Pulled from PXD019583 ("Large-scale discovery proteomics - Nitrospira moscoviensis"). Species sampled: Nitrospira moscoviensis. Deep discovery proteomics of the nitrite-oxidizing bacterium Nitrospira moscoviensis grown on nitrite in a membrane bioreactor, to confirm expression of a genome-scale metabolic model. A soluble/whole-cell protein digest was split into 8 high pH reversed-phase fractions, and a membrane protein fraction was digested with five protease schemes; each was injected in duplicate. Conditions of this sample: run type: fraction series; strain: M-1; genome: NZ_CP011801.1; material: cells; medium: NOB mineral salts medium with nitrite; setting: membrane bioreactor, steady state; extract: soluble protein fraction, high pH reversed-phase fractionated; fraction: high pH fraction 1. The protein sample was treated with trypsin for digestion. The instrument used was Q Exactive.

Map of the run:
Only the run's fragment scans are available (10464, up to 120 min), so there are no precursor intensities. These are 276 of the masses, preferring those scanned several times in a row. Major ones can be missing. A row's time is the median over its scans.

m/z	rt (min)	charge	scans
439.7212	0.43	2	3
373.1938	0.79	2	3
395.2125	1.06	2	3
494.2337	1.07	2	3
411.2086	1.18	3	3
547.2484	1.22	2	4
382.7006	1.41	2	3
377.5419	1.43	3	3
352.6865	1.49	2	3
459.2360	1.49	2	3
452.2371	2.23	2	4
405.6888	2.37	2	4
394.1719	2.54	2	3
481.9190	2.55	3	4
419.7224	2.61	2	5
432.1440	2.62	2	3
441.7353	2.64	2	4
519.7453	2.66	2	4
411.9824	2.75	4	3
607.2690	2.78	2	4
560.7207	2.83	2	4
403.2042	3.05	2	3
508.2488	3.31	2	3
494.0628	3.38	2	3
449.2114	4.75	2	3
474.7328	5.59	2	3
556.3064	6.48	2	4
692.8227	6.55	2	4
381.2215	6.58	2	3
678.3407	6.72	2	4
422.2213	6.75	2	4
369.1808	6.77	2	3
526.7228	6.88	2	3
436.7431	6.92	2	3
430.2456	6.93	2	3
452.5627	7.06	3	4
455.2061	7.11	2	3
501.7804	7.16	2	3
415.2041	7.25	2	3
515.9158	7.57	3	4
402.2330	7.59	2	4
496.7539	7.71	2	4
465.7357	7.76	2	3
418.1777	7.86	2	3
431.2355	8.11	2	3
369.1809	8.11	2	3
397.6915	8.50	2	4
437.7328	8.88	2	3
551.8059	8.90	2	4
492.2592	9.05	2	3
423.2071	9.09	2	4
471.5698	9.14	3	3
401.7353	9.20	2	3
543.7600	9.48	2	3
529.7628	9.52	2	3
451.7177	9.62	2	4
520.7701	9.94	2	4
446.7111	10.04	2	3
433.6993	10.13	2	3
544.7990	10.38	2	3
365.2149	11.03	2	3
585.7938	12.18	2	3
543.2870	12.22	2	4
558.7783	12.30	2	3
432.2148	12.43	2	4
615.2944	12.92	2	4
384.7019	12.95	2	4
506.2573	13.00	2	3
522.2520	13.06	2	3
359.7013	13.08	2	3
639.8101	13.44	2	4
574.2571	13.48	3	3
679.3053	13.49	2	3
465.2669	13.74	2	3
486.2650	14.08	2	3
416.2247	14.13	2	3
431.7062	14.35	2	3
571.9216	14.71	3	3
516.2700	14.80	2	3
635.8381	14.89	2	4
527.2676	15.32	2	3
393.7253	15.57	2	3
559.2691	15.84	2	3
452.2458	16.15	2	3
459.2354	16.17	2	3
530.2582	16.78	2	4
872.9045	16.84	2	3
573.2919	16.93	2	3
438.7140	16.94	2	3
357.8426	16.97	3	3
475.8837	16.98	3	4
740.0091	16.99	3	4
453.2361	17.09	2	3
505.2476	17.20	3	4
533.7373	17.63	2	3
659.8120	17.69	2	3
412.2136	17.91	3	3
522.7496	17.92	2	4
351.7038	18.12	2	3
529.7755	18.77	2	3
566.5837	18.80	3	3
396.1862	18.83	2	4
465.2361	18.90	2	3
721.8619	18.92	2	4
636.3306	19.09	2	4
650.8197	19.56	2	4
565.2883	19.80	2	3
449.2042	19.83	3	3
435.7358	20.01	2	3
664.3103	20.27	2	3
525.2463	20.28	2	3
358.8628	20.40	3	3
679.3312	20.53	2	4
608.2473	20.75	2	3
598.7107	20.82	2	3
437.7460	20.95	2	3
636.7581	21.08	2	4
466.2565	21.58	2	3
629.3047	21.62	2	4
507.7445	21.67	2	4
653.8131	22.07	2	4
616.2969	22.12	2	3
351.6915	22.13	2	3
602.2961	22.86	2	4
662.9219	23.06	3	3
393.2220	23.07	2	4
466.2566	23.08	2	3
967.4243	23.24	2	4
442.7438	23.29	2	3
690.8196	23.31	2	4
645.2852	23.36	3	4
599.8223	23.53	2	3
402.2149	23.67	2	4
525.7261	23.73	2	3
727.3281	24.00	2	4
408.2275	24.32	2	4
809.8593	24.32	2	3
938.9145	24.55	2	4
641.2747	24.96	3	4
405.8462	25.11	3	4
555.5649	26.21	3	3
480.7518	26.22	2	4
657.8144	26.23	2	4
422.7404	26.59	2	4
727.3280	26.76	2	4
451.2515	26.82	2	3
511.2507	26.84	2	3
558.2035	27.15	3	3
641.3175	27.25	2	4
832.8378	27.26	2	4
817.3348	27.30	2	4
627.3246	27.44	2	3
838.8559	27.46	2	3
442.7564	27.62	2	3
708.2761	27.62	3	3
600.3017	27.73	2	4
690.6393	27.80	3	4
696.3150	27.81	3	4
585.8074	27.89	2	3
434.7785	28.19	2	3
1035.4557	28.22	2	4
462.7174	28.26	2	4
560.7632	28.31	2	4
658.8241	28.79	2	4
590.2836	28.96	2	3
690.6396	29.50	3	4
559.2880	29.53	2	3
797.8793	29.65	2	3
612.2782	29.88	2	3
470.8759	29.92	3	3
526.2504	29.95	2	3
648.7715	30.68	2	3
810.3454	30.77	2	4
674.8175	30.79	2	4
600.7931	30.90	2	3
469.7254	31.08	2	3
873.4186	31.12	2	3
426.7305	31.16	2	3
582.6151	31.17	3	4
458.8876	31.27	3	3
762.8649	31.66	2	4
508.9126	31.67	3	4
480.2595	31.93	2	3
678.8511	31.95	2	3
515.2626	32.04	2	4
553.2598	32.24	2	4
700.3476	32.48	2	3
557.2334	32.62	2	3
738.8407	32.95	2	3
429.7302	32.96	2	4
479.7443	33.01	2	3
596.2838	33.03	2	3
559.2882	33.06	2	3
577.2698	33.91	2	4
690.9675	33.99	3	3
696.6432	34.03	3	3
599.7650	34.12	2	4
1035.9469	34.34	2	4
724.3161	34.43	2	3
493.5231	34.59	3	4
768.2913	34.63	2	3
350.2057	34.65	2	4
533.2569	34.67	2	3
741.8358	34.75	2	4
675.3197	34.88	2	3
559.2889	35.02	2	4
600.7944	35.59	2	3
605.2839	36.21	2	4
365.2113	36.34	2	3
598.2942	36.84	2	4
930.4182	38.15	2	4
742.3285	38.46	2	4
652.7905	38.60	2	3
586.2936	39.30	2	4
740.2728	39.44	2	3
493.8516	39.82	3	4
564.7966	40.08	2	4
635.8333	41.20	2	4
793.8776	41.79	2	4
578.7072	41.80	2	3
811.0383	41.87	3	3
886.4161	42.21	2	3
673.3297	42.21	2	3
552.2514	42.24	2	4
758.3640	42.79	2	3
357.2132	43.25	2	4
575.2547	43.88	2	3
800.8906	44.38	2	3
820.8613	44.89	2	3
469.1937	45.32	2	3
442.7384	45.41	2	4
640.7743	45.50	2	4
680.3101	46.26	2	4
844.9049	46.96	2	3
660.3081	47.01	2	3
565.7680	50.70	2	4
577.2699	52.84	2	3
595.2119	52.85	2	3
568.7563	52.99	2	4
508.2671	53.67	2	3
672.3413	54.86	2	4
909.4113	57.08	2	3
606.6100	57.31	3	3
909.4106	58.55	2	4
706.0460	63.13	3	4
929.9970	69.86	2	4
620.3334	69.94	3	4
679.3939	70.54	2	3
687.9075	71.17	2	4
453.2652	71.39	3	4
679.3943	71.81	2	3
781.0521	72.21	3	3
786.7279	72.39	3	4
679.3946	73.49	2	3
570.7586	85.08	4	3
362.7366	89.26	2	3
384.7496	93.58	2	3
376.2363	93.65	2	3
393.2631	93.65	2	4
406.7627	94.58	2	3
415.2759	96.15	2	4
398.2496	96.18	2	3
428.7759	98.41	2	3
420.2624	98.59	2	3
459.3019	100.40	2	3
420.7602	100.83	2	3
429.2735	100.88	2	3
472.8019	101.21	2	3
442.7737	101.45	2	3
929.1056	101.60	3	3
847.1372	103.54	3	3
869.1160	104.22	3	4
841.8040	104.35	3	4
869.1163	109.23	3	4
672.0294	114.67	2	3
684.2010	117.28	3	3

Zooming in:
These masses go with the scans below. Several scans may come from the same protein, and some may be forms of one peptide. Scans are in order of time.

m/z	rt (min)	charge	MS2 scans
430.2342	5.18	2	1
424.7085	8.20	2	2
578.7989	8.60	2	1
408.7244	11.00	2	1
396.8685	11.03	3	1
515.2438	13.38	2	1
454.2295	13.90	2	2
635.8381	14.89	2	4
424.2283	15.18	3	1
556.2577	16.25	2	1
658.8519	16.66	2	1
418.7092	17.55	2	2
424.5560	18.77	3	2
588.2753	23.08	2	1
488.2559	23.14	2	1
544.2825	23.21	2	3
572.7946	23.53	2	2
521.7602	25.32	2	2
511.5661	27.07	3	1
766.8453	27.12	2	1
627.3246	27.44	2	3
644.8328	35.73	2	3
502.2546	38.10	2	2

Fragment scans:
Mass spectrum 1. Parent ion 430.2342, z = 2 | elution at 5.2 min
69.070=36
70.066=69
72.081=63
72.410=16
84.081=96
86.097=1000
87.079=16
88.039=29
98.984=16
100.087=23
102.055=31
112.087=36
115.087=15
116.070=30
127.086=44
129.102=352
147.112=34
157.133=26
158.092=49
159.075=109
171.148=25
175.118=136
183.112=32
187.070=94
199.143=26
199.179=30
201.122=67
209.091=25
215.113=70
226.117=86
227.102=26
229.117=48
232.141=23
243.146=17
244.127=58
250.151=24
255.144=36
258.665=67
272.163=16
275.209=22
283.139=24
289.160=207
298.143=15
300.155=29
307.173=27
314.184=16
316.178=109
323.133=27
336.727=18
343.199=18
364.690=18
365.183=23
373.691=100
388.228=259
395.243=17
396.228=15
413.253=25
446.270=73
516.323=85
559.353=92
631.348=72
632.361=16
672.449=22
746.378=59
Explained peaks: [(175.118, "y1 +R"), (232.141, "y2 +G"), (289.160, "y3 +G"), (388.228, "y4 +V"), (516.323, "y5 +K"), (258.665, "y5^2+"), (631.348, "y6 +D"), (316.178, "y6^2+"), (746.378, "y7 +D"), (373.691, "y7^2+"), (229.117, "b2 +ID"), (158.092, "y1-NH3"), (215.113, "y2-NH3"), (250.151, "y5-NH3^2+"), (307.173, "y6-H2O^2+"), (364.690, "y7-H2O^2+"), (201.122, "a2"), (244.127, "internal DK"), (343.199, "internal DKV"), (72.081, "imm. V"), (84.081, "imm. K-NH3"), (86.097, "imm. L/I"), (88.039, "imm. D"), (112.087, "imm. R-NH3")]
First choice: IDDKVGGR
Certainty: secure, 99%
From: ATP synthase subunit alpha (atpA, A0A0K2G725)

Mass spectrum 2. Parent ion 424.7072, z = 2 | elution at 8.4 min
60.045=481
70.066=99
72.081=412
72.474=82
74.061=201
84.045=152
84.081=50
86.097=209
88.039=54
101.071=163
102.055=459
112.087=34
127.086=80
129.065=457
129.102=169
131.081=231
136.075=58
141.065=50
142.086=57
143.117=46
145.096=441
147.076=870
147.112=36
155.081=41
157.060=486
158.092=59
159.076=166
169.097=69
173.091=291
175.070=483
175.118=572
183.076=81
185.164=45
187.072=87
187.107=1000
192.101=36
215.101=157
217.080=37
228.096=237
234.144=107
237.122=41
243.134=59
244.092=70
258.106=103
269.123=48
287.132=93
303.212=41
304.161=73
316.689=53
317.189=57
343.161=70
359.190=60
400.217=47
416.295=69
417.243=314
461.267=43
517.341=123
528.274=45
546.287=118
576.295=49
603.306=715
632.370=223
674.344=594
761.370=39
Explained peaks: [(175.118, "y1 +R"), (304.161, "y2 +E"), (417.243, "y3 +L"), (546.287, "y4 +E"), (603.306, "y5 +G"), (674.344, "y6 +A"), (761.370, "y7 +S"), (175.070, "b2 +SS"), (158.092, "y1-NH3"), (287.132, "y2-NH3"), (400.217, "y3-NH3"), (528.274, "y4-H2O"), (157.060, "b2-H2O"), (228.096, "b3-H2O"), (60.045, "a1"), (147.076, "a2"), (101.071, "internal AG-CO"), (129.065, "internal AG"), (131.081, "internal SA-CO"), (141.065, "internal SA-H2O"), (159.076, "internal SA"), (187.072, "internal GE"), (243.134, "internal EL"), (258.106, "internal AGE"), (84.045, "imm. E-H2O"), (86.097, "imm. L/I"), (102.055, "imm. E"), (112.087, "imm. R-NH3")]
First choice: SSAGELER
Certainty: secure, 99%
From: OmpA-like domain-containing protein (NITMOv2_2507, A0A0K2GD97)

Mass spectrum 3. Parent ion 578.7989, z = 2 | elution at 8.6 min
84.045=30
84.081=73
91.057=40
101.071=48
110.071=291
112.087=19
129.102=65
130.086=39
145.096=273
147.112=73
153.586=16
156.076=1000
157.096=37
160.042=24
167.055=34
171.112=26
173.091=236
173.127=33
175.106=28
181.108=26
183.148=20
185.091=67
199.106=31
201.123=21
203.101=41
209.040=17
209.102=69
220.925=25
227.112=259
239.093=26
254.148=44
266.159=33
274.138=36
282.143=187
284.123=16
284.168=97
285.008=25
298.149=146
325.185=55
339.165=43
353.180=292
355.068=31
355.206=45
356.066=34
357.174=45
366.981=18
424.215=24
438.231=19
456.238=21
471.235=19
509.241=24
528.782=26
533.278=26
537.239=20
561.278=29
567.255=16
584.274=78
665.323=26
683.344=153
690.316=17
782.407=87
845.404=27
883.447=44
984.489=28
Explained peaks: [(147.112, "y1 +K"), (284.168, "y2 +H"), (355.206, "y3 +A"), (584.274, "y5 +ND"), (683.344, "y6 +V"), (782.407, "y7 +V"), (883.447, "y8 +T"), (984.489, "y9 +T"), (173.091, "b2 +TA"), (274.138, "b3 +T"), (129.102, "y1-H2O"), (130.086, "y1-NH3"), (266.159, "y2-H2O"), (567.255, "y5-NH3"), (284.123, "y5-NH3^2+"), (665.323, "y6-H2O"), (357.174, "b4-H2O"), (456.238, "b5-H2O"), (145.096, "a2"), (84.081, "imm. K-NH3"), (110.071, "imm. H")]
First choice: TATTVVNDAHK
Certainty: secure, 99%
From: NADH-quinone oxidoreductase (nuoG, A0A0K2G7Z6)

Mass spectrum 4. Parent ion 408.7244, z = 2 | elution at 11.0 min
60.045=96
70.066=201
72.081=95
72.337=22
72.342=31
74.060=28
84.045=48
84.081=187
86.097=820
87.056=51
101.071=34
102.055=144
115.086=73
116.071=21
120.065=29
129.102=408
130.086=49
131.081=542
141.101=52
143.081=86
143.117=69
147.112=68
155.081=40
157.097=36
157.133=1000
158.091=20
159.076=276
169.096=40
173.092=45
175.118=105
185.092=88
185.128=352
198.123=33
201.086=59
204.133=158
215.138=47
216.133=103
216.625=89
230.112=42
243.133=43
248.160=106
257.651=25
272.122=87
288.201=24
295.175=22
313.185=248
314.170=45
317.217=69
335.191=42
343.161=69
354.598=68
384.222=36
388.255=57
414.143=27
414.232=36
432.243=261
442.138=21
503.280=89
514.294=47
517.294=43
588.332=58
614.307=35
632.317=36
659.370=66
Explained peaks: [(120.065, "y1 +T"), (248.160, "y2 +K"), (335.191, "y3 +S"), (432.243, "y4 +P"), (216.625, "y4^2+"), (503.280, "y5 +A"), (632.317, "y6 +E"), (185.128, "b2 +AL"), (314.170, "b3 +E"), (102.055, "y1-H2O"), (414.232, "y4-H2O"), (614.307, "y6-H2O"), (157.133, "a2"), (141.101, "internal AP-CO"), (157.097, "internal PS-CO"), (169.096, "internal AP"), (173.092, "internal EA-CO"), (185.092, "internal PS"), (198.123, "internal SK-H2O"), (201.086, "internal EA"), (215.138, "internal LE-CO"), (216.133, "internal SK"), (243.133, "internal LE"), (295.175, "internal PSK-H2O"), (313.185, "internal PSK"), (384.222, "internal APSK"), (60.045, "imm. S"), (70.066, "imm. P"), (74.060, "imm. T"), (84.045, "imm. E-H2O"), (84.081, "imm. K-NH3"), (86.097, "imm. L/I")]
First choice: ALEAPSKT
Certainty: secure, 99%
From: Lipoprotein (NITMOv2_3711, A0A0K2GGL1)

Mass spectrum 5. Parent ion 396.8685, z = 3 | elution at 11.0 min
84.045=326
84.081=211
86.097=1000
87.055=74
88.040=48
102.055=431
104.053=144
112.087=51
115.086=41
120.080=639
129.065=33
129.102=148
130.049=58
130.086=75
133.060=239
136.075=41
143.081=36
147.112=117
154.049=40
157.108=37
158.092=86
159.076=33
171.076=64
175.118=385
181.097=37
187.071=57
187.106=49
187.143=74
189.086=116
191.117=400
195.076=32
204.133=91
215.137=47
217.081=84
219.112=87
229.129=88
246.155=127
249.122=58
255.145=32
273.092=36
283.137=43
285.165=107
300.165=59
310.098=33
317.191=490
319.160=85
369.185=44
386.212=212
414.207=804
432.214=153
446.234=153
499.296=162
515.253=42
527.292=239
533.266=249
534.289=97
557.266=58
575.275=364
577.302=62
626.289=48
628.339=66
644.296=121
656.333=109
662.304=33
Explained peaks: [(175.118, "y1 +R"), (246.155, "y2 +A"), (317.191, "y3 +A"), (432.214, "y4 +D"), (533.266, "y5 +T"), (662.304, "y6 +E"), (285.165, "b3 +RAG"), (414.207, "b4 +E"), (527.292, "b5 +L"), (656.333, "b6 +E"), (157.108, "y1-H2O"), (158.092, "y1-NH3"), (229.129, "y2-NH3"), (300.165, "y3-NH3"), (515.253, "y5-H2O"), (644.296, "y6-H2O"), (255.145, "b5-H2O^2+"), (386.212, "a4"), (499.296, "a5"), (628.339, "a6"), (115.086, "internal AA-CO"), (129.065, "internal AG"), (143.081, "internal AA"), (159.076, "internal GE-CO"), (187.071, "internal GE"), (189.086, "internal TD-CO"), (217.081, "internal TD"), (84.045, "imm. E-H2O"), (86.097, "imm. L/I"), (88.040, "imm. D"), (102.055, "imm. E"), (112.087, "imm. R-NH3")]
First choice: RAGELETDAAR
Certainty: secure, 99%
From: OmpA-like domain-containing protein (NITMOv2_2507, A0A0K2GD97)

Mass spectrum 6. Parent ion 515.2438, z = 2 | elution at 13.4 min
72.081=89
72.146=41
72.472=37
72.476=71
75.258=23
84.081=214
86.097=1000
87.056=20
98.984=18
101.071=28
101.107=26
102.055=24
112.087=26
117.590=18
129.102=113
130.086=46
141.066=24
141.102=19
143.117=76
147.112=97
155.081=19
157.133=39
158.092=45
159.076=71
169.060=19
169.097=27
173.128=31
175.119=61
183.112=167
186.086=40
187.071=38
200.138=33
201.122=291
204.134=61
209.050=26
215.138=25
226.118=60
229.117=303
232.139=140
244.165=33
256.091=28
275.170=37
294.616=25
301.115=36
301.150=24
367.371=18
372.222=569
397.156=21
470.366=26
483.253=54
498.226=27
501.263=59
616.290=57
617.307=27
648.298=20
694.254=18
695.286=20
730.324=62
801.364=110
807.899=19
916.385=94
Explained peaks: [(147.112, "y1 +K"), (275.170, "y3 +GA"), (372.222, "y4 +P"), (501.263, "y5 +E"), (616.290, "y6 +D"), (730.324, "y7 +N"), (801.364, "y8 +A"), (916.385, "y9 +D"), (229.117, "b2 +LD"), (129.102, "y1-H2O"), (130.086, "y1-NH3"), (200.138, "y2-H2O"), (483.253, "y5-H2O"), (201.122, "a2"), (155.081, "internal PG"), (158.092, "internal AN-CO"), (159.076, "internal DA-CO"), (186.086, "internal AN"), (187.071, "internal DA"), (226.118, "internal PGA"), (84.081, "imm. K-NH3"), (86.097, "imm. L/I"), (87.056, "imm. N"), (101.107, "imm. K"), (102.055, "imm. E")]
First choice: LDANDEPGAK
Certainty: secure, 99%
From: Uncharacterized protein (NITMOv2_1725, A0A0K2GB22)

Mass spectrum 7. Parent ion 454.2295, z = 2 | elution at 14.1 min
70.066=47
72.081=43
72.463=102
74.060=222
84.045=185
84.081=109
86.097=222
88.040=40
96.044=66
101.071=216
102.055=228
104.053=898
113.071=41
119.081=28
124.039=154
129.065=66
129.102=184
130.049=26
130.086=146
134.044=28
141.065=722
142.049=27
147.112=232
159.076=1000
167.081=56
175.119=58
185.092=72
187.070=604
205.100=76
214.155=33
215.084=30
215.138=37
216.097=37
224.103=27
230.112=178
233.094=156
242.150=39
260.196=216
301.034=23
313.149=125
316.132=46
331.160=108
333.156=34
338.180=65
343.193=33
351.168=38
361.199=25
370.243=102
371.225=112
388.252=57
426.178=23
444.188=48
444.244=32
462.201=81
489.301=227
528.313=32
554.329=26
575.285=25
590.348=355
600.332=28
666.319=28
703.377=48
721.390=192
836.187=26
Explained peaks: [(147.112, "y1 +K"), (260.196, "y2 +I"), (388.252, "y3 +Q"), (489.301, "y4 +T"), (590.348, "y5 +T"), (721.390, "y6 +M"), (361.199, "y6^2+"), (187.070, "b2 +GE"), (129.102, "y1-H2O"), (130.086, "y1-NH3"), (370.243, "y3-H2O"), (371.225, "y3-NH3"), (703.377, "y6-H2O"), (159.076, "a2"), (205.100, "internal MT-CO"), (214.155, "internal QI-CO"), (215.084, "internal MT-H2O"), (230.112, "internal TQ"), (233.094, "internal MT"), (242.150, "internal QI"), (313.149, "internal TTQ-H2O"), (331.160, "internal TTQ"), (343.193, "internal TQI"), (444.244, "internal TTQI"), (462.201, "internal MTTQ"), (74.060, "imm. T"), (84.045, "imm. E-H2O"), (84.081, "imm. K-NH3"), (86.097, "imm. L/I"), (101.071, "imm. Q"), (102.055, "imm. E"), (104.053, "imm. M")]
First choice: GEMTTQIK
Certainty: secure, 99%
From: NADH-quinone oxidoreductase (nuoG, A0A0K2G7Z6)

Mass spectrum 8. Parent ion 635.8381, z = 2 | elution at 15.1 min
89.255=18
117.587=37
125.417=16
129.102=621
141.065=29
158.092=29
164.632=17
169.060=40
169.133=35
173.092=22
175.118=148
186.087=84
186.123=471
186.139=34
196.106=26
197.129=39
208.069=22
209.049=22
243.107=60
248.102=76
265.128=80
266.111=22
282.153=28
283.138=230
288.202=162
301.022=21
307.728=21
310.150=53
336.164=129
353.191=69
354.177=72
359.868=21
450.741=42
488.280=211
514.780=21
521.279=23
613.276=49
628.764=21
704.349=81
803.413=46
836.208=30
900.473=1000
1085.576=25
Explained peaks: [(175.118, "y1 +R"), (288.202, "y2 +I"), (488.280, "y4 +AE"), (704.349, "y6 +TD"), (803.413, "y7 +V"), (900.473, "y8 +P"), (450.741, "y8^2+"), (186.087, "b2 +AN"), (243.107, "b3 +G"), (169.060, "b2-NH3"), (353.191, "b4-H2O"), (354.177, "b4-NH3"), (158.092, "a2"), (169.133, "internal PV-CO"), (186.123, "internal GK"), (197.129, "internal PV"), (613.276, "internal PVTDAE")]
First choice: ANGKPVTDAEIR
Certainty: secure, 99%
From: DUF5069 domain-containing protein (NITMOv2_3723, A0A0K2GGM7)

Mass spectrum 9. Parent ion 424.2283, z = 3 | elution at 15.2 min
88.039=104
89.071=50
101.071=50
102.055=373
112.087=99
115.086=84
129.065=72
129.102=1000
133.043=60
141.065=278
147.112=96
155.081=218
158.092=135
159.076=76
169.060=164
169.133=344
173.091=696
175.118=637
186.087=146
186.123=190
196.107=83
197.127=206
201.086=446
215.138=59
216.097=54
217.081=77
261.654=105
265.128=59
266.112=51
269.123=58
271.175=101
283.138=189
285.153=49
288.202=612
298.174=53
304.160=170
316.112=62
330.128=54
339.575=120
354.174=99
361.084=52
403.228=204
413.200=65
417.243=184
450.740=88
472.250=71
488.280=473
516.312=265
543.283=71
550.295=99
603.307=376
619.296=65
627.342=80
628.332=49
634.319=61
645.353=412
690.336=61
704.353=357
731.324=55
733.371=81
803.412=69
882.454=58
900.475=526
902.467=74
The same neutral mass as scan 8, in a different charge state and at about the same time. Shared peaks include that scan's b2, y1, y2, y4, y6, y8 and y8^2+.
Explained peaks: [(175.118, "y1 +R"), (288.202, "y2 +I"), (417.243, "y3 +E"), (488.280, "y4 +A"), (603.307, "y5 +D"), (704.353, "y6 +T"), (900.475, "y8 +PV"), (450.740, "y8^2+"), (186.087, "b2 +AN"), (271.175, "y2-NH3"), (169.060, "b2-NH3"), (354.174, "b4-NH3"), (550.295, "b6-NH3"), (158.092, "a2"), (298.174, "internal PVT"), (316.112, "internal DAE"), (413.200, "internal PVTD"), (88.039, "imm. D"), (102.055, "imm. E"), (112.087, "imm. R-NH3")]
First choice: ANGKPVTDAEIR
Certainty: secure, 99%
From: DUF5069 domain-containing protein (NITMOv2_3723, A0A0K2GGM7)

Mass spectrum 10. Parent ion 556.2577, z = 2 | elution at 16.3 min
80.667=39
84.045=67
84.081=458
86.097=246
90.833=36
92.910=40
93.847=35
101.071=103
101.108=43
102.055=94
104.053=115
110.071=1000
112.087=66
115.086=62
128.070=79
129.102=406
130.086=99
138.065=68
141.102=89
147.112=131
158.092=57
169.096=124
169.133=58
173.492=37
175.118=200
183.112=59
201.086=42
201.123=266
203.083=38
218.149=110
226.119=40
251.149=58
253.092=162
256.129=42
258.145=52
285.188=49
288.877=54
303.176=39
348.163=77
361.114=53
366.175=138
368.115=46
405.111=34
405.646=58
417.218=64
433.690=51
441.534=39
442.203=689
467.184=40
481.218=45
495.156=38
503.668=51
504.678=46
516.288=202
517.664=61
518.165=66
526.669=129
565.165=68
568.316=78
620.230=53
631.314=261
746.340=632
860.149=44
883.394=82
Explained peaks: [(175.118, "y1 +R"), (303.176, "y2 +Q"), (417.218, "y3 +N"), (516.288, "y4 +V"), (631.314, "y5 +D"), (746.340, "y6 +D"), (883.394, "y7 +H"), (442.203, "y7^2+"), (366.175, "b3 +DLH"), (158.092, "y1-NH3"), (433.690, "y7-NH3^2+"), (348.163, "b3-H2O"), (201.123, "a2"), (251.149, "internal LH"), (253.092, "internal HD"), (467.184, "internal HDDV"), (84.045, "imm. Q-NH3"), (86.097, "imm. L/I"), (101.071, "imm. Q"), (110.071, "imm. H"), (112.087, "imm. R-NH3")]
First choice: DLHDDVNQR
Certainty: secure, 99%
From: Oxygen sensor histidine kinase NreB (NITMOv2_4018, A0A0K2GII0)

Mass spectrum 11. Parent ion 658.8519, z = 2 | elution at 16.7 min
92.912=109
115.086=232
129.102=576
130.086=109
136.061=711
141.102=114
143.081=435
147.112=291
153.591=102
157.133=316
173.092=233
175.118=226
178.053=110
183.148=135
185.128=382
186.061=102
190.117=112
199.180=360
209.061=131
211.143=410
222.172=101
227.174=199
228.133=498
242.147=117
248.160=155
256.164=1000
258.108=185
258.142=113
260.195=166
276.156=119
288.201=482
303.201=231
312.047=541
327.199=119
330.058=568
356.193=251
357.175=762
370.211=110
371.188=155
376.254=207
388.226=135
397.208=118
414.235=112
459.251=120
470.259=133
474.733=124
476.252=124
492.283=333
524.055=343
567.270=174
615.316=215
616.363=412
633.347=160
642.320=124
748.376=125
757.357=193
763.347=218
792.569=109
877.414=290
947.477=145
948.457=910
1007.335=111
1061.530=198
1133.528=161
Explained peaks: [(147.112, "y1 +K"), (248.160, "y2 +T"), (376.254, "y3 +K"), (633.347, "y5 +QE"), (748.376, "y6 +D"), (877.414, "y7 +E"), (948.457, "y8 +A"), (474.733, "y8^2+"), (1061.530, "y9 +L"), (143.081, "b2 +AA"), (256.164, "b3 +L"), (129.102, "y1-H2O"), (130.086, "y1-NH3"), (115.086, "a2")]
First choice: AALLAEDQEKTK
Certainty: secure, 99%
From: OmpA-like domain-containing protein (NITMOv2_2507, A0A0K2GD97)

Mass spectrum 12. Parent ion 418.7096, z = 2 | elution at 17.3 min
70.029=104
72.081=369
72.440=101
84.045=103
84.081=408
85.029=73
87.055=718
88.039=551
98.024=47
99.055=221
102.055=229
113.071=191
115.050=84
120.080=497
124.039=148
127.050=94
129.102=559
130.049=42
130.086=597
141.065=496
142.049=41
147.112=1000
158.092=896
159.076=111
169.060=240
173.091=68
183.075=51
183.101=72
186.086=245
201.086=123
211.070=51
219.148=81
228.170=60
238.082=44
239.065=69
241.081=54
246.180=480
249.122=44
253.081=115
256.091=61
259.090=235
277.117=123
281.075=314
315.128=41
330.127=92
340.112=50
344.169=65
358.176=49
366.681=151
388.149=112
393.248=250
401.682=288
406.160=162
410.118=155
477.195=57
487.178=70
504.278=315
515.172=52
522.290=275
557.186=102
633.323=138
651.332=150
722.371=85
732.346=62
Explained peaks: [(147.112, "y1 +K"), (246.180, "y2 +V"), (393.248, "y3 +F"), (522.290, "y4 +E"), (651.332, "y5 +E"), (722.371, "y6 +A"), (186.086, "b2 +NA"), (315.128, "b3 +E"), (129.102, "y1-H2O"), (130.086, "y1-NH3"), (228.170, "y2-H2O"), (504.278, "y4-H2O"), (633.323, "y5-H2O"), (169.060, "b2-NH3"), (87.055, "a1"), (158.092, "a2"), (173.091, "internal AE-CO"), (183.075, "internal AE-H2O"), (201.086, "internal AE"), (241.081, "internal EE-H2O"), (249.122, "internal EF-CO"), (259.090, "internal EE"), (277.117, "internal EF"), (330.127, "internal AEE"), (388.149, "internal EEF-H2O"), (406.160, "internal EEF"), (477.195, "internal AEEF"), (72.081, "imm. V"), (84.045, "imm. E-H2O"), (84.081, "imm. K-NH3"), (102.055, "imm. E"), (120.080, "imm. F")]
First choice: NAEEFVK
Certainty: secure, 99%
From: Prokaryotic ubiquitin-like protein Pup (pup, A0A0K2GHB5)

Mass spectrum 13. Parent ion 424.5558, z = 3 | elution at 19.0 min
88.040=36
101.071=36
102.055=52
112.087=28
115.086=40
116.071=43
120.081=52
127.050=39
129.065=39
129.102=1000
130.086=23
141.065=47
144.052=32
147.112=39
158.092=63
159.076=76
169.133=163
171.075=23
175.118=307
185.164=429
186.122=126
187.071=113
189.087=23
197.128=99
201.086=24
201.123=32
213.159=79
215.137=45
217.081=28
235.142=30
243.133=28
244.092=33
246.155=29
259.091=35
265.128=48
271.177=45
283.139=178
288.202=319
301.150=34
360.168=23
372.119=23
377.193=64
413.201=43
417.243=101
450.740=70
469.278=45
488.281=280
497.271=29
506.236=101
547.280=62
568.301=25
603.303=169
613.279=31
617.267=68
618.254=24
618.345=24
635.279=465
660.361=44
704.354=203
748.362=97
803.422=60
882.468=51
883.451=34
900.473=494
Relative to scan 9, this peptide measures about 0.98 Da heavier. Shared peaks include that scan's y1, y2, y3, y4, y5, y6, y8 and y8^2+. Shifted by that mass: scan 9's b2 to 187.071.
Explained peaks: [(175.118, "y1 +R"), (288.202, "y2 +I"), (417.243, "y3 +E"), (488.281, "y4 +A"), (603.303, "y5 +D"), (704.354, "y6 +T"), (803.422, "y7 +V"), (900.473, "y8 +P"), (450.740, "y8^2+"), (187.071, "b2 +AN[+0.9840]"), (244.092, "b3 +G"), (568.301, "b6 +KPV"), (158.092, "y1-NH3"), (271.177, "y2-NH3"), (882.468, "y8-H2O"), (883.451, "y8-NH3"), (159.076, "a2"), (301.150, "internal N[+0.9840]GK"), (413.201, "internal PVTD"), (613.279, "internal PVTDAE"), (88.040, "imm. D"), (102.055, "imm. E"), (112.087, "imm. R-NH3")]
First choice: AN[+0.9840]GKPVTDAEIR
Certainty: secure, 98%
From: DUF5069 domain-containing protein (NITMOv2_3723, A0A0K2GGM7)

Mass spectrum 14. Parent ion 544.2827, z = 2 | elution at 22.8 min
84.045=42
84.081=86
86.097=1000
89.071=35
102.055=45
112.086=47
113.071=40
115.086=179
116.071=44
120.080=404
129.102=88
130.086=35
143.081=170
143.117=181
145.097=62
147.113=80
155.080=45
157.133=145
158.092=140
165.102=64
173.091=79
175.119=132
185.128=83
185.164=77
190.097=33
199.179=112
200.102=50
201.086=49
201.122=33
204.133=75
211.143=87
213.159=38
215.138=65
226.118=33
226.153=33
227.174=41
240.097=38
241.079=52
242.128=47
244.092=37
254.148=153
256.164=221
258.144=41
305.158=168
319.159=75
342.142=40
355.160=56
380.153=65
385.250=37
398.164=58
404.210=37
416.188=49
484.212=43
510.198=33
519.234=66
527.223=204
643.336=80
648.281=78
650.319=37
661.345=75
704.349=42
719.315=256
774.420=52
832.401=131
Relative to scan 11, the neutral mass is about 229.14 Da lighter. The peaks in common include scan 11's b2, b3 and y1. Moved by the same mass: scan 11's y5 to 404.210 (y3 here), y6 to 519.234 (y4 here), y7 to 648.281 (y5 here), y8 to 719.315 (y6 here), y9 to 832.401 (y7 here).
Explained peaks: [(147.113, "y1 +K"), (404.210, "y3 +QE"), (519.234, "y4 +D"), (648.281, "y5 +E"), (719.315, "y6 +A"), (832.401, "y7 +L"), (143.081, "b2 +AA"), (256.164, "b3 +L"), (129.102, "y1-H2O"), (130.086, "y1-NH3"), (258.144, "y2-H2O"), (115.086, "a2"), (84.045, "imm. E-H2O"), (84.081, "imm. K-NH3"), (86.097, "imm. L/I"), (102.055, "imm. E")]
First choice: AALLAEDQEK
Certainty: secure, 99%
From: OmpA-like domain-containing protein (NITMOv2_2507, A0A0K2GD97)

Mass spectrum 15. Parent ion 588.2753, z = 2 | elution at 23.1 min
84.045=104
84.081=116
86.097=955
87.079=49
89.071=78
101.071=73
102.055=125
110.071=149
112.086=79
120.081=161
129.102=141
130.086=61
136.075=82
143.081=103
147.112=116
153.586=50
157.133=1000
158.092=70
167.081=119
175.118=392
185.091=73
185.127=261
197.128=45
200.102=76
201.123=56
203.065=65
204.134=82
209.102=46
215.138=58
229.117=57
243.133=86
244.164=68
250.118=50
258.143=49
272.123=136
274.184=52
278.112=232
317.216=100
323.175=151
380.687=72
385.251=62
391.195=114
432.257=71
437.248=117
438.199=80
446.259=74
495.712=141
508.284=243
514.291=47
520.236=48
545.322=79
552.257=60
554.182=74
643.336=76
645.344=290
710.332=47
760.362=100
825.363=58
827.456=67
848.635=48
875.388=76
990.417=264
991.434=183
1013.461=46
Explained peaks: [(175.118, "y1 +R"), (274.184, "y2 +V"), (437.248, "y3 +Y"), (508.284, "y4 +A"), (645.344, "y5 +H"), (323.175, "y5^2+"), (760.362, "y6 +D"), (380.687, "y6^2+"), (875.388, "y7 +D"), (438.199, "y7^2+"), (990.417, "y8 +D"), (495.712, "y8^2+"), (552.257, "y9^2+ +L"), (185.127, "b2 +AL"), (158.092, "y1-NH3"), (157.133, "a2"), (201.123, "internal LD-CO"), (209.102, "internal HA"), (229.117, "internal LD"), (86.097, "imm. L/I"), (110.071, "imm. H"), (112.086, "imm. R-NH3"), (136.075, "imm. Y")]
First choice: ALDDDHAYVR as its M+1 isotope
Certainty: secure, 99%
From: HEAT repeat domain-containing protein (NITMOv2_0472, A0A0K2G7I7)

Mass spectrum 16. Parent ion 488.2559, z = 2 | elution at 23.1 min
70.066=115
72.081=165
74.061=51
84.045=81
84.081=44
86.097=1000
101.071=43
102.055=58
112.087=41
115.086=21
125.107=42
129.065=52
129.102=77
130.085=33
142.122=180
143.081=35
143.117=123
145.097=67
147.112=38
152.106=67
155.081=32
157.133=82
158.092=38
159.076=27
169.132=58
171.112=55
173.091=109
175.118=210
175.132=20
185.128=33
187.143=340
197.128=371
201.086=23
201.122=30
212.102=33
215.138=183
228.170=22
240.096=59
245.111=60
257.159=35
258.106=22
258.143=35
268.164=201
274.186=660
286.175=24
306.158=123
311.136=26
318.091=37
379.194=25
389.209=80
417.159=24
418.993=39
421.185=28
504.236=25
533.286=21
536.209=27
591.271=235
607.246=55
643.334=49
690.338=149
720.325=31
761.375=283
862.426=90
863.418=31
Explained peaks: [(175.118, "y1 +R"), (274.186, "y2 +V"), (389.209, "y3 +D"), (504.236, "y4 +D"), (591.271, "y5 +S"), (690.338, "y6 +V"), (761.375, "y7 +A"), (862.426, "y8 +T"), (215.138, "b2 +LT"), (286.175, "b3 +A"), (158.092, "y1-NH3"), (257.159, "y2-NH3"), (197.128, "b2-H2O"), (268.164, "b3-H2O"), (187.143, "a2"), (143.117, "internal AV-CO"), (145.097, "internal TA-CO"), (155.081, "internal TA-H2O"), (171.112, "internal AV"), (173.091, "internal TA"), (258.143, "internal AVS"), (318.091, "internal SDD"), (417.159, "internal VSDD"), (72.081, "imm. V"), (74.061, "imm. T"), (86.097, "imm. L/I"), (112.087, "imm. R-NH3")]
First choice: LTAVSDDVR
Certainty: secure, 99%
From: Oxygen sensor histidine kinase NreB (NITMOv2_4018, A0A0K2GII0)

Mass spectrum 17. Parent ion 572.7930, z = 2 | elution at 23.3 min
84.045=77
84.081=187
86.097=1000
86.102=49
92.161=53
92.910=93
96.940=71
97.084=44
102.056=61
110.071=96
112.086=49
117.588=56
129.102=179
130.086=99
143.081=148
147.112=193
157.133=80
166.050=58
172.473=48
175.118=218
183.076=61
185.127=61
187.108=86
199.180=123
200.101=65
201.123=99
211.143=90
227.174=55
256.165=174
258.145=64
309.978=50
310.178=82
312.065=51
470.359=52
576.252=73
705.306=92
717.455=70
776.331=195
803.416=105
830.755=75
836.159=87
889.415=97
Compared with scan 14, this peptide measures about 57.02 Da heavier. Shared peaks include that scan's b2, b3 and y1. Shifted by that mass: that scan's y4 to 576.252, y5 to 705.306, y6 to 776.331, y7 to 889.415.
Explained peaks: [(147.112, "y1 +K"), (576.252, "y4 +D[+57.0215]QE"), (705.306, "y5 +E"), (776.331, "y6 +A"), (889.415, "y7 +L"), (143.081, "b2 +AA"), (256.165, "b3 +L"), (129.102, "y1-H2O"), (130.086, "y1-NH3"), (258.145, "y2-H2O"), (157.133, "internal AL-CO"), (185.127, "internal AL"), (199.180, "internal LL-CO"), (227.174, "internal LL"), (84.045, "imm. E-H2O"), (84.081, "imm. K-NH3"), (86.097, "imm. L/I"), (102.056, "imm. E")]
First choice: AALLAED[+57.0215]QEK
Certainty: uncertain, 55%
Lower-ranked matches: AALLAEDQE[+57.0215]K [outside chance, 10%]; AALLAE[+57.0215]DQEK [outside chance, 10%]
Too few site-determining ions to place the modification firmly.
From: OmpA-like domain-containing protein (NITMOv2_2507, A0A0K2GD97), if the peptide is right

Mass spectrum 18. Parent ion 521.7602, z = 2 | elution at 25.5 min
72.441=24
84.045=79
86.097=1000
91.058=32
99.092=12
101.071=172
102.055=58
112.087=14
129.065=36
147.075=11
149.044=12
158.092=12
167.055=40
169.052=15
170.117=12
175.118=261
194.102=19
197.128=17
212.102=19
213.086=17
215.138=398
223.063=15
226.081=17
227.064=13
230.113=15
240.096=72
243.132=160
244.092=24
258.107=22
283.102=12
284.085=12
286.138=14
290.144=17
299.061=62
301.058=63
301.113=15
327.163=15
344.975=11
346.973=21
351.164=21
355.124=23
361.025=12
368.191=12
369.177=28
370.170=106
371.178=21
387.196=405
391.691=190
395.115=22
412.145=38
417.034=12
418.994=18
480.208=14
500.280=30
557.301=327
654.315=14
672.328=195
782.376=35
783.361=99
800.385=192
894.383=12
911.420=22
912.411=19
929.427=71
Explained peaks: [(175.118, "y1 +R"), (290.144, "y2 +D"), (387.196, "y3 +P"), (500.280, "y4 +L"), (258.107, "b2 +EQ"), (158.092, "y1-NH3"), (370.170, "y3-NH3"), (240.096, "b2-H2O"), (102.055, "a1"), (230.113, "a2"), (213.086, "internal PD"), (286.138, "internal GID"), (84.045, "imm. E-H2O"), (86.097, "imm. L/I"), (101.071, "imm. Q"), (112.087, "imm. R-NH3")]
First choice: EQGIDLPDR
Certainty: probable, 85%
Lower-ranked matches: EQIGDLPDR [outside chance, 10%]
The order of two neighbouring residues is in doubt.
From: Uncharacterized protein (NITMOv2_0613, A0A0K2G868)

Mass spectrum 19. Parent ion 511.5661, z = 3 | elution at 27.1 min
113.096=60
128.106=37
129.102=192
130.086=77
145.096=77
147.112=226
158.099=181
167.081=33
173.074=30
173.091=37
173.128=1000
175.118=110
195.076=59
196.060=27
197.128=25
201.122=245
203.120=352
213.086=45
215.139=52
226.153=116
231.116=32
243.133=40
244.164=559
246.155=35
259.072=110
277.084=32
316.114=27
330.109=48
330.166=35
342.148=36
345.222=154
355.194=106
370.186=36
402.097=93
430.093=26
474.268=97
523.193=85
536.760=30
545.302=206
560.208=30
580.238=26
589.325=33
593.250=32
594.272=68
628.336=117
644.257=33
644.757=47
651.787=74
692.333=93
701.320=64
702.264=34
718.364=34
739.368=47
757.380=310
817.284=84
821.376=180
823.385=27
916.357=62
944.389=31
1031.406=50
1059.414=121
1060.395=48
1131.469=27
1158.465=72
Explained peaks: [(147.112, "y1 +K"), (244.164, "y2 +P"), (536.760, "y9^2+"), (594.272, "y10^2+ +D"), (651.787, "y11^2+ +D"), (701.320, "y12^2+ +V"), (231.116, "b2 +MV"), (129.102, "y1-H2O"), (130.086, "y1-NH3"), (226.153, "y2-H2O"), (355.194, "y3-H2O"), (692.333, "y12-H2O^2+"), (203.120, "a2")]
First choice: MVDDRGDEEIEPK
Certainty: secure, 98%
From: Uncharacterized protein (NITMOv2_1725, A0A0K2GB22)

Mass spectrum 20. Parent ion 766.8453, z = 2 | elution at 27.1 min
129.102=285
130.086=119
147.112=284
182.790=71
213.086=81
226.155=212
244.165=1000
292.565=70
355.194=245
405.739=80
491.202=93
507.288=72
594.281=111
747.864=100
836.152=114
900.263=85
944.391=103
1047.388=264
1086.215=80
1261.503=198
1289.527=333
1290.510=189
The same neutral mass as scan 19, at another charge and at about the same time. Recurring here: scan 19's y1, y2 and y10^2+.
Explained peaks: [(147.112, "y1 +K"), (244.165, "y2 +P"), (594.281, "y10^2+"), (1289.527, "b11"), (129.102, "y1-H2O"), (130.086, "y1-NH3"), (226.155, "y2-H2O"), (355.194, "y3-H2O")]
First choice: MVDDRGDEEIEPK
Certainty: probable, 90%
From: Uncharacterized protein (NITMOv2_1725, A0A0K2GB22)

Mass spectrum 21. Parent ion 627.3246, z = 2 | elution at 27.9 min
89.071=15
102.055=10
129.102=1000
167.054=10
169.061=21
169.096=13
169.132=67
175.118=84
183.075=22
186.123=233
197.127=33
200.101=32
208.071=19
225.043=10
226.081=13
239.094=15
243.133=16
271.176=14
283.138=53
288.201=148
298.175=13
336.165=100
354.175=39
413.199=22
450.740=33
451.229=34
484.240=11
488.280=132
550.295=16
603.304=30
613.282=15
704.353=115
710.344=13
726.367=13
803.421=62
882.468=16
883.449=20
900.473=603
Compared with scan 8, this peptide measures about 17.03 Da lighter. Recurring here: that scan's y1, y2, y4, y6, y7, y8 and y8^2+. Moved by the same mass: that scan's b2 to 169.061, b3 to 226.081.
Explained peaks: [(175.118, "y1 +R"), (288.201, "y2 +I"), (488.280, "y4 +AE"), (603.304, "y5 +D"), (704.353, "y6 +T"), (803.421, "y7 +V"), (900.473, "y8 +P"), (450.740, "y8^2+"), (169.061, "b2 +AN[-17.0265]"), (226.081, "b3 +G"), (354.175, "b4 +K"), (451.229, "b5 +P"), (550.295, "b6 +V"), (271.176, "y2-NH3"), (882.468, "y8-H2O"), (883.449, "y8-NH3"), (208.071, "b3-H2O"), (336.165, "b4-H2O"), (169.132, "internal PV-CO"), (186.123, "internal GK"), (197.127, "internal PV"), (243.133, "internal EI"), (283.138, "internal N[-17.0265]GK"), (298.175, "internal PVT"), (413.199, "internal PVTD"), (484.240, "internal PVTDA"), (613.282, "internal PVTDAE"), (102.055, "imm. E")]
First choice: AN[-17.0265]GKPVTDAEIR
Certainty: favoured, 75%
From: DUF5069 domain-containing protein (NITMOv2_3723, A0A0K2GGM7), if the peptide is right

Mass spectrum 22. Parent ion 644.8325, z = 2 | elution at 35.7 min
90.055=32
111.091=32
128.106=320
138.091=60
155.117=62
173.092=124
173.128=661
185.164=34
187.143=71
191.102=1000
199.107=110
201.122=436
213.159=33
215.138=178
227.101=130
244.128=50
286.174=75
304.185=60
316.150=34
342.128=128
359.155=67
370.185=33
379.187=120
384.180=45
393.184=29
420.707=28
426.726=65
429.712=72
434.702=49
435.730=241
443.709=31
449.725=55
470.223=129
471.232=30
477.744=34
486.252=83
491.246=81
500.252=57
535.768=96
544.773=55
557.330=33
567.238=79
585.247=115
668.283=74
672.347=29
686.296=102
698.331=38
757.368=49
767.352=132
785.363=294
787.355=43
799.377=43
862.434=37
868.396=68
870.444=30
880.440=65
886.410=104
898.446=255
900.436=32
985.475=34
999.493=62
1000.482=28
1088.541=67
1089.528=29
Explained peaks: [(90.055, "y1 +A"), (191.102, "y2 +T"), (304.185, "y3 +L"), (1088.541, "y10"), (544.773, "y10^2+"), (201.122, "b2 +VT"), (785.363, "b7"), (393.184, "b7^2+"), (886.410, "b8 +T"), (443.709, "b8^2+"), (985.475, "b9 +V"), (173.092, "y2-H2O"), (286.174, "y3-H2O"), (535.768, "y10-H2O^2+"), (767.352, "b7-H2O"), (384.180, "b7-H2O^2+"), (868.396, "b8-H2O"), (434.702, "b8-H2O^2+"), (173.128, "a2"), (757.368, "a7"), (185.164, "internal VL-CO"), (187.143, "internal LT-CO"), (199.107, "internal TP"), (213.159, "internal VL"), (215.138, "internal LT"), (227.101, "internal PE"), (244.128, "internal DK"), (316.150, "internal DTV"), (342.128, "internal PED"), (359.155, "internal DKD"), (470.223, "internal PEDK"), (585.247, "internal PEDKD"), (686.296, "internal PEDKDT")]
First choice: VTPEDKDTVLTA
Certainty: secure, 99%
From: Acetolactate synthase (ilvI, A0A0K2G8J7)

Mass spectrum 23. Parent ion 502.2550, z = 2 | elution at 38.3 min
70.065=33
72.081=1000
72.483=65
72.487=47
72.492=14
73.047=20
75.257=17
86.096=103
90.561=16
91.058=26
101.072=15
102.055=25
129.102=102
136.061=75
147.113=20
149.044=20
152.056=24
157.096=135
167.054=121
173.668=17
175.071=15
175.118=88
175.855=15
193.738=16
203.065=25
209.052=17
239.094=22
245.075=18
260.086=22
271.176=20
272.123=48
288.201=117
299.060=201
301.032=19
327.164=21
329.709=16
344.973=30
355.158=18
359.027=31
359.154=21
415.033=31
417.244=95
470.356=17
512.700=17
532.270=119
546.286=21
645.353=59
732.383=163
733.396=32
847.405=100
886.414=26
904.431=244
Explained peaks: [(175.118, "y1 +R"), (288.201, "y2 +L"), (417.244, "y3 +E"), (532.270, "y4 +D"), (645.353, "y5 +L"), (732.383, "y6 +S"), (847.405, "y7 +D"), (904.431, "y8 +G"), (157.096, "b2 +VG"), (272.123, "b3 +D"), (359.154, "b4 +S"), (271.176, "y2-NH3"), (886.414, "y8-H2O"), (129.102, "a2"), (175.071, "internal DS-CO"), (203.065, "internal DS"), (245.075, "internal DE"), (260.086, "internal GDS"), (72.081, "imm. V"), (86.096, "imm. L/I"), (102.055, "imm. E")]
First choice: VGDSLDELR
Certainty: secure, 99%
From: Putative Glyoxalase (NITMOv2_0014, A0A0K2G6A3)

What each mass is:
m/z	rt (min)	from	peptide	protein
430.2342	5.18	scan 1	IDDKVGGR	atpA
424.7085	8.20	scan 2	SSAGELER	OmpA-like domain-containing protein (A0A0K2GD97)
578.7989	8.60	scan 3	TATTVVNDAHK	nuoG
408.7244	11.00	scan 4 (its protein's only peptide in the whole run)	ALEAPSKT	Lipoprotein (A0A0K2GGL1) (rests on one peptide)
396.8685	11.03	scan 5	RAGELETDAAR	OmpA-like domain-containing protein (A0A0K2GD97)
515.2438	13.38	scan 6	LDANDEPGAK	Uncharacterized protein (A0A0K2GB22)
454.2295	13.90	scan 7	GEMTTQIK	nuoG
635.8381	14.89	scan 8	ANGKPVTDAEIR	DUF5069 domain-containing protein (A0A0K2GGM7)
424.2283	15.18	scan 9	ANGKPVTDAEIR	DUF5069 domain-containing protein (A0A0K2GGM7)
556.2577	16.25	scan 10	DLHDDVNQR	Oxygen sensor histidine kinase NreB (A0A0K2GII0)
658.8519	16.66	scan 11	AALLAEDQEKTK	OmpA-like domain-containing protein (A0A0K2GD97)
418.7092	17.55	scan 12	NAEEFVK	pup
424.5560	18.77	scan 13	AN[+0.9840]GKPVTDAEIR	DUF5069 domain-containing protein (A0A0K2GGM7)
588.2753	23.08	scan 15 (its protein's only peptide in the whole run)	ALDDDHAYVR as its M+1 isotope	HEAT repeat domain-containing protein (A0A0K2G7I7) (rests on one peptide)
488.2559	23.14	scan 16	LTAVSDDVR	Oxygen sensor histidine kinase NreB (A0A0K2GII0)
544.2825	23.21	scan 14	AALLAEDQEK	OmpA-like domain-containing protein (A0A0K2GD97)
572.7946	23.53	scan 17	AALLAED[+57.0215]QEK (uncertain)	OmpA-like domain-containing protein (A0A0K2GD97), if the peptide is right
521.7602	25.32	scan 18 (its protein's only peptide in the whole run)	EQGIDLPDR	Uncharacterized protein (A0A0K2G868) (rests on one peptide)
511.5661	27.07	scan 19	MVDDRGDEEIEPK	Uncharacterized protein (A0A0K2GB22)
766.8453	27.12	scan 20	MVDDRGDEEIEPK	Uncharacterized protein (A0A0K2GB22)
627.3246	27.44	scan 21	AN[-17.0265]GKPVTDAEIR (uncertain)	DUF5069 domain-containing protein (A0A0K2GGM7), if the peptide is right
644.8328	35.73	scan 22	VTPEDKDTVLTA	ilvI
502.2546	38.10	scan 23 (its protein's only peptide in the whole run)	VGDSLDELR	Putative Glyoxalase (A0A0K2G6A3) (rests on one peptide)

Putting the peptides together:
- Scans 2, 5, 11 and 14: 4 peptides of OmpA-like domain-containing protein (NITMOv2_2507, A0A0K2GD97). These scans cover residues 38-45, 221-231 and 263-274 of its 513 residues. Scan 17 may belong here too.
- Scans 3 and 7: 2 peptides of NADH-quinone oxidoreductase (nuoG, A0A0K2G7Z6). These scans cover residues 79-89 and 832-839 of its 887 residues.
- Scans 6, 19 and 20: 2 peptides of Uncharacterized protein (NITMOv2_1725, A0A0K2GB22). These scans cover residues 145-157 and 402-411 of its 851 residues.
- Scans 10 and 16: 2 peptides of Oxygen sensor histidine kinase NreB (NITMOv2_4018, A0A0K2GII0). These scans cover residues 195-203 and 236-244 of its 392 residues.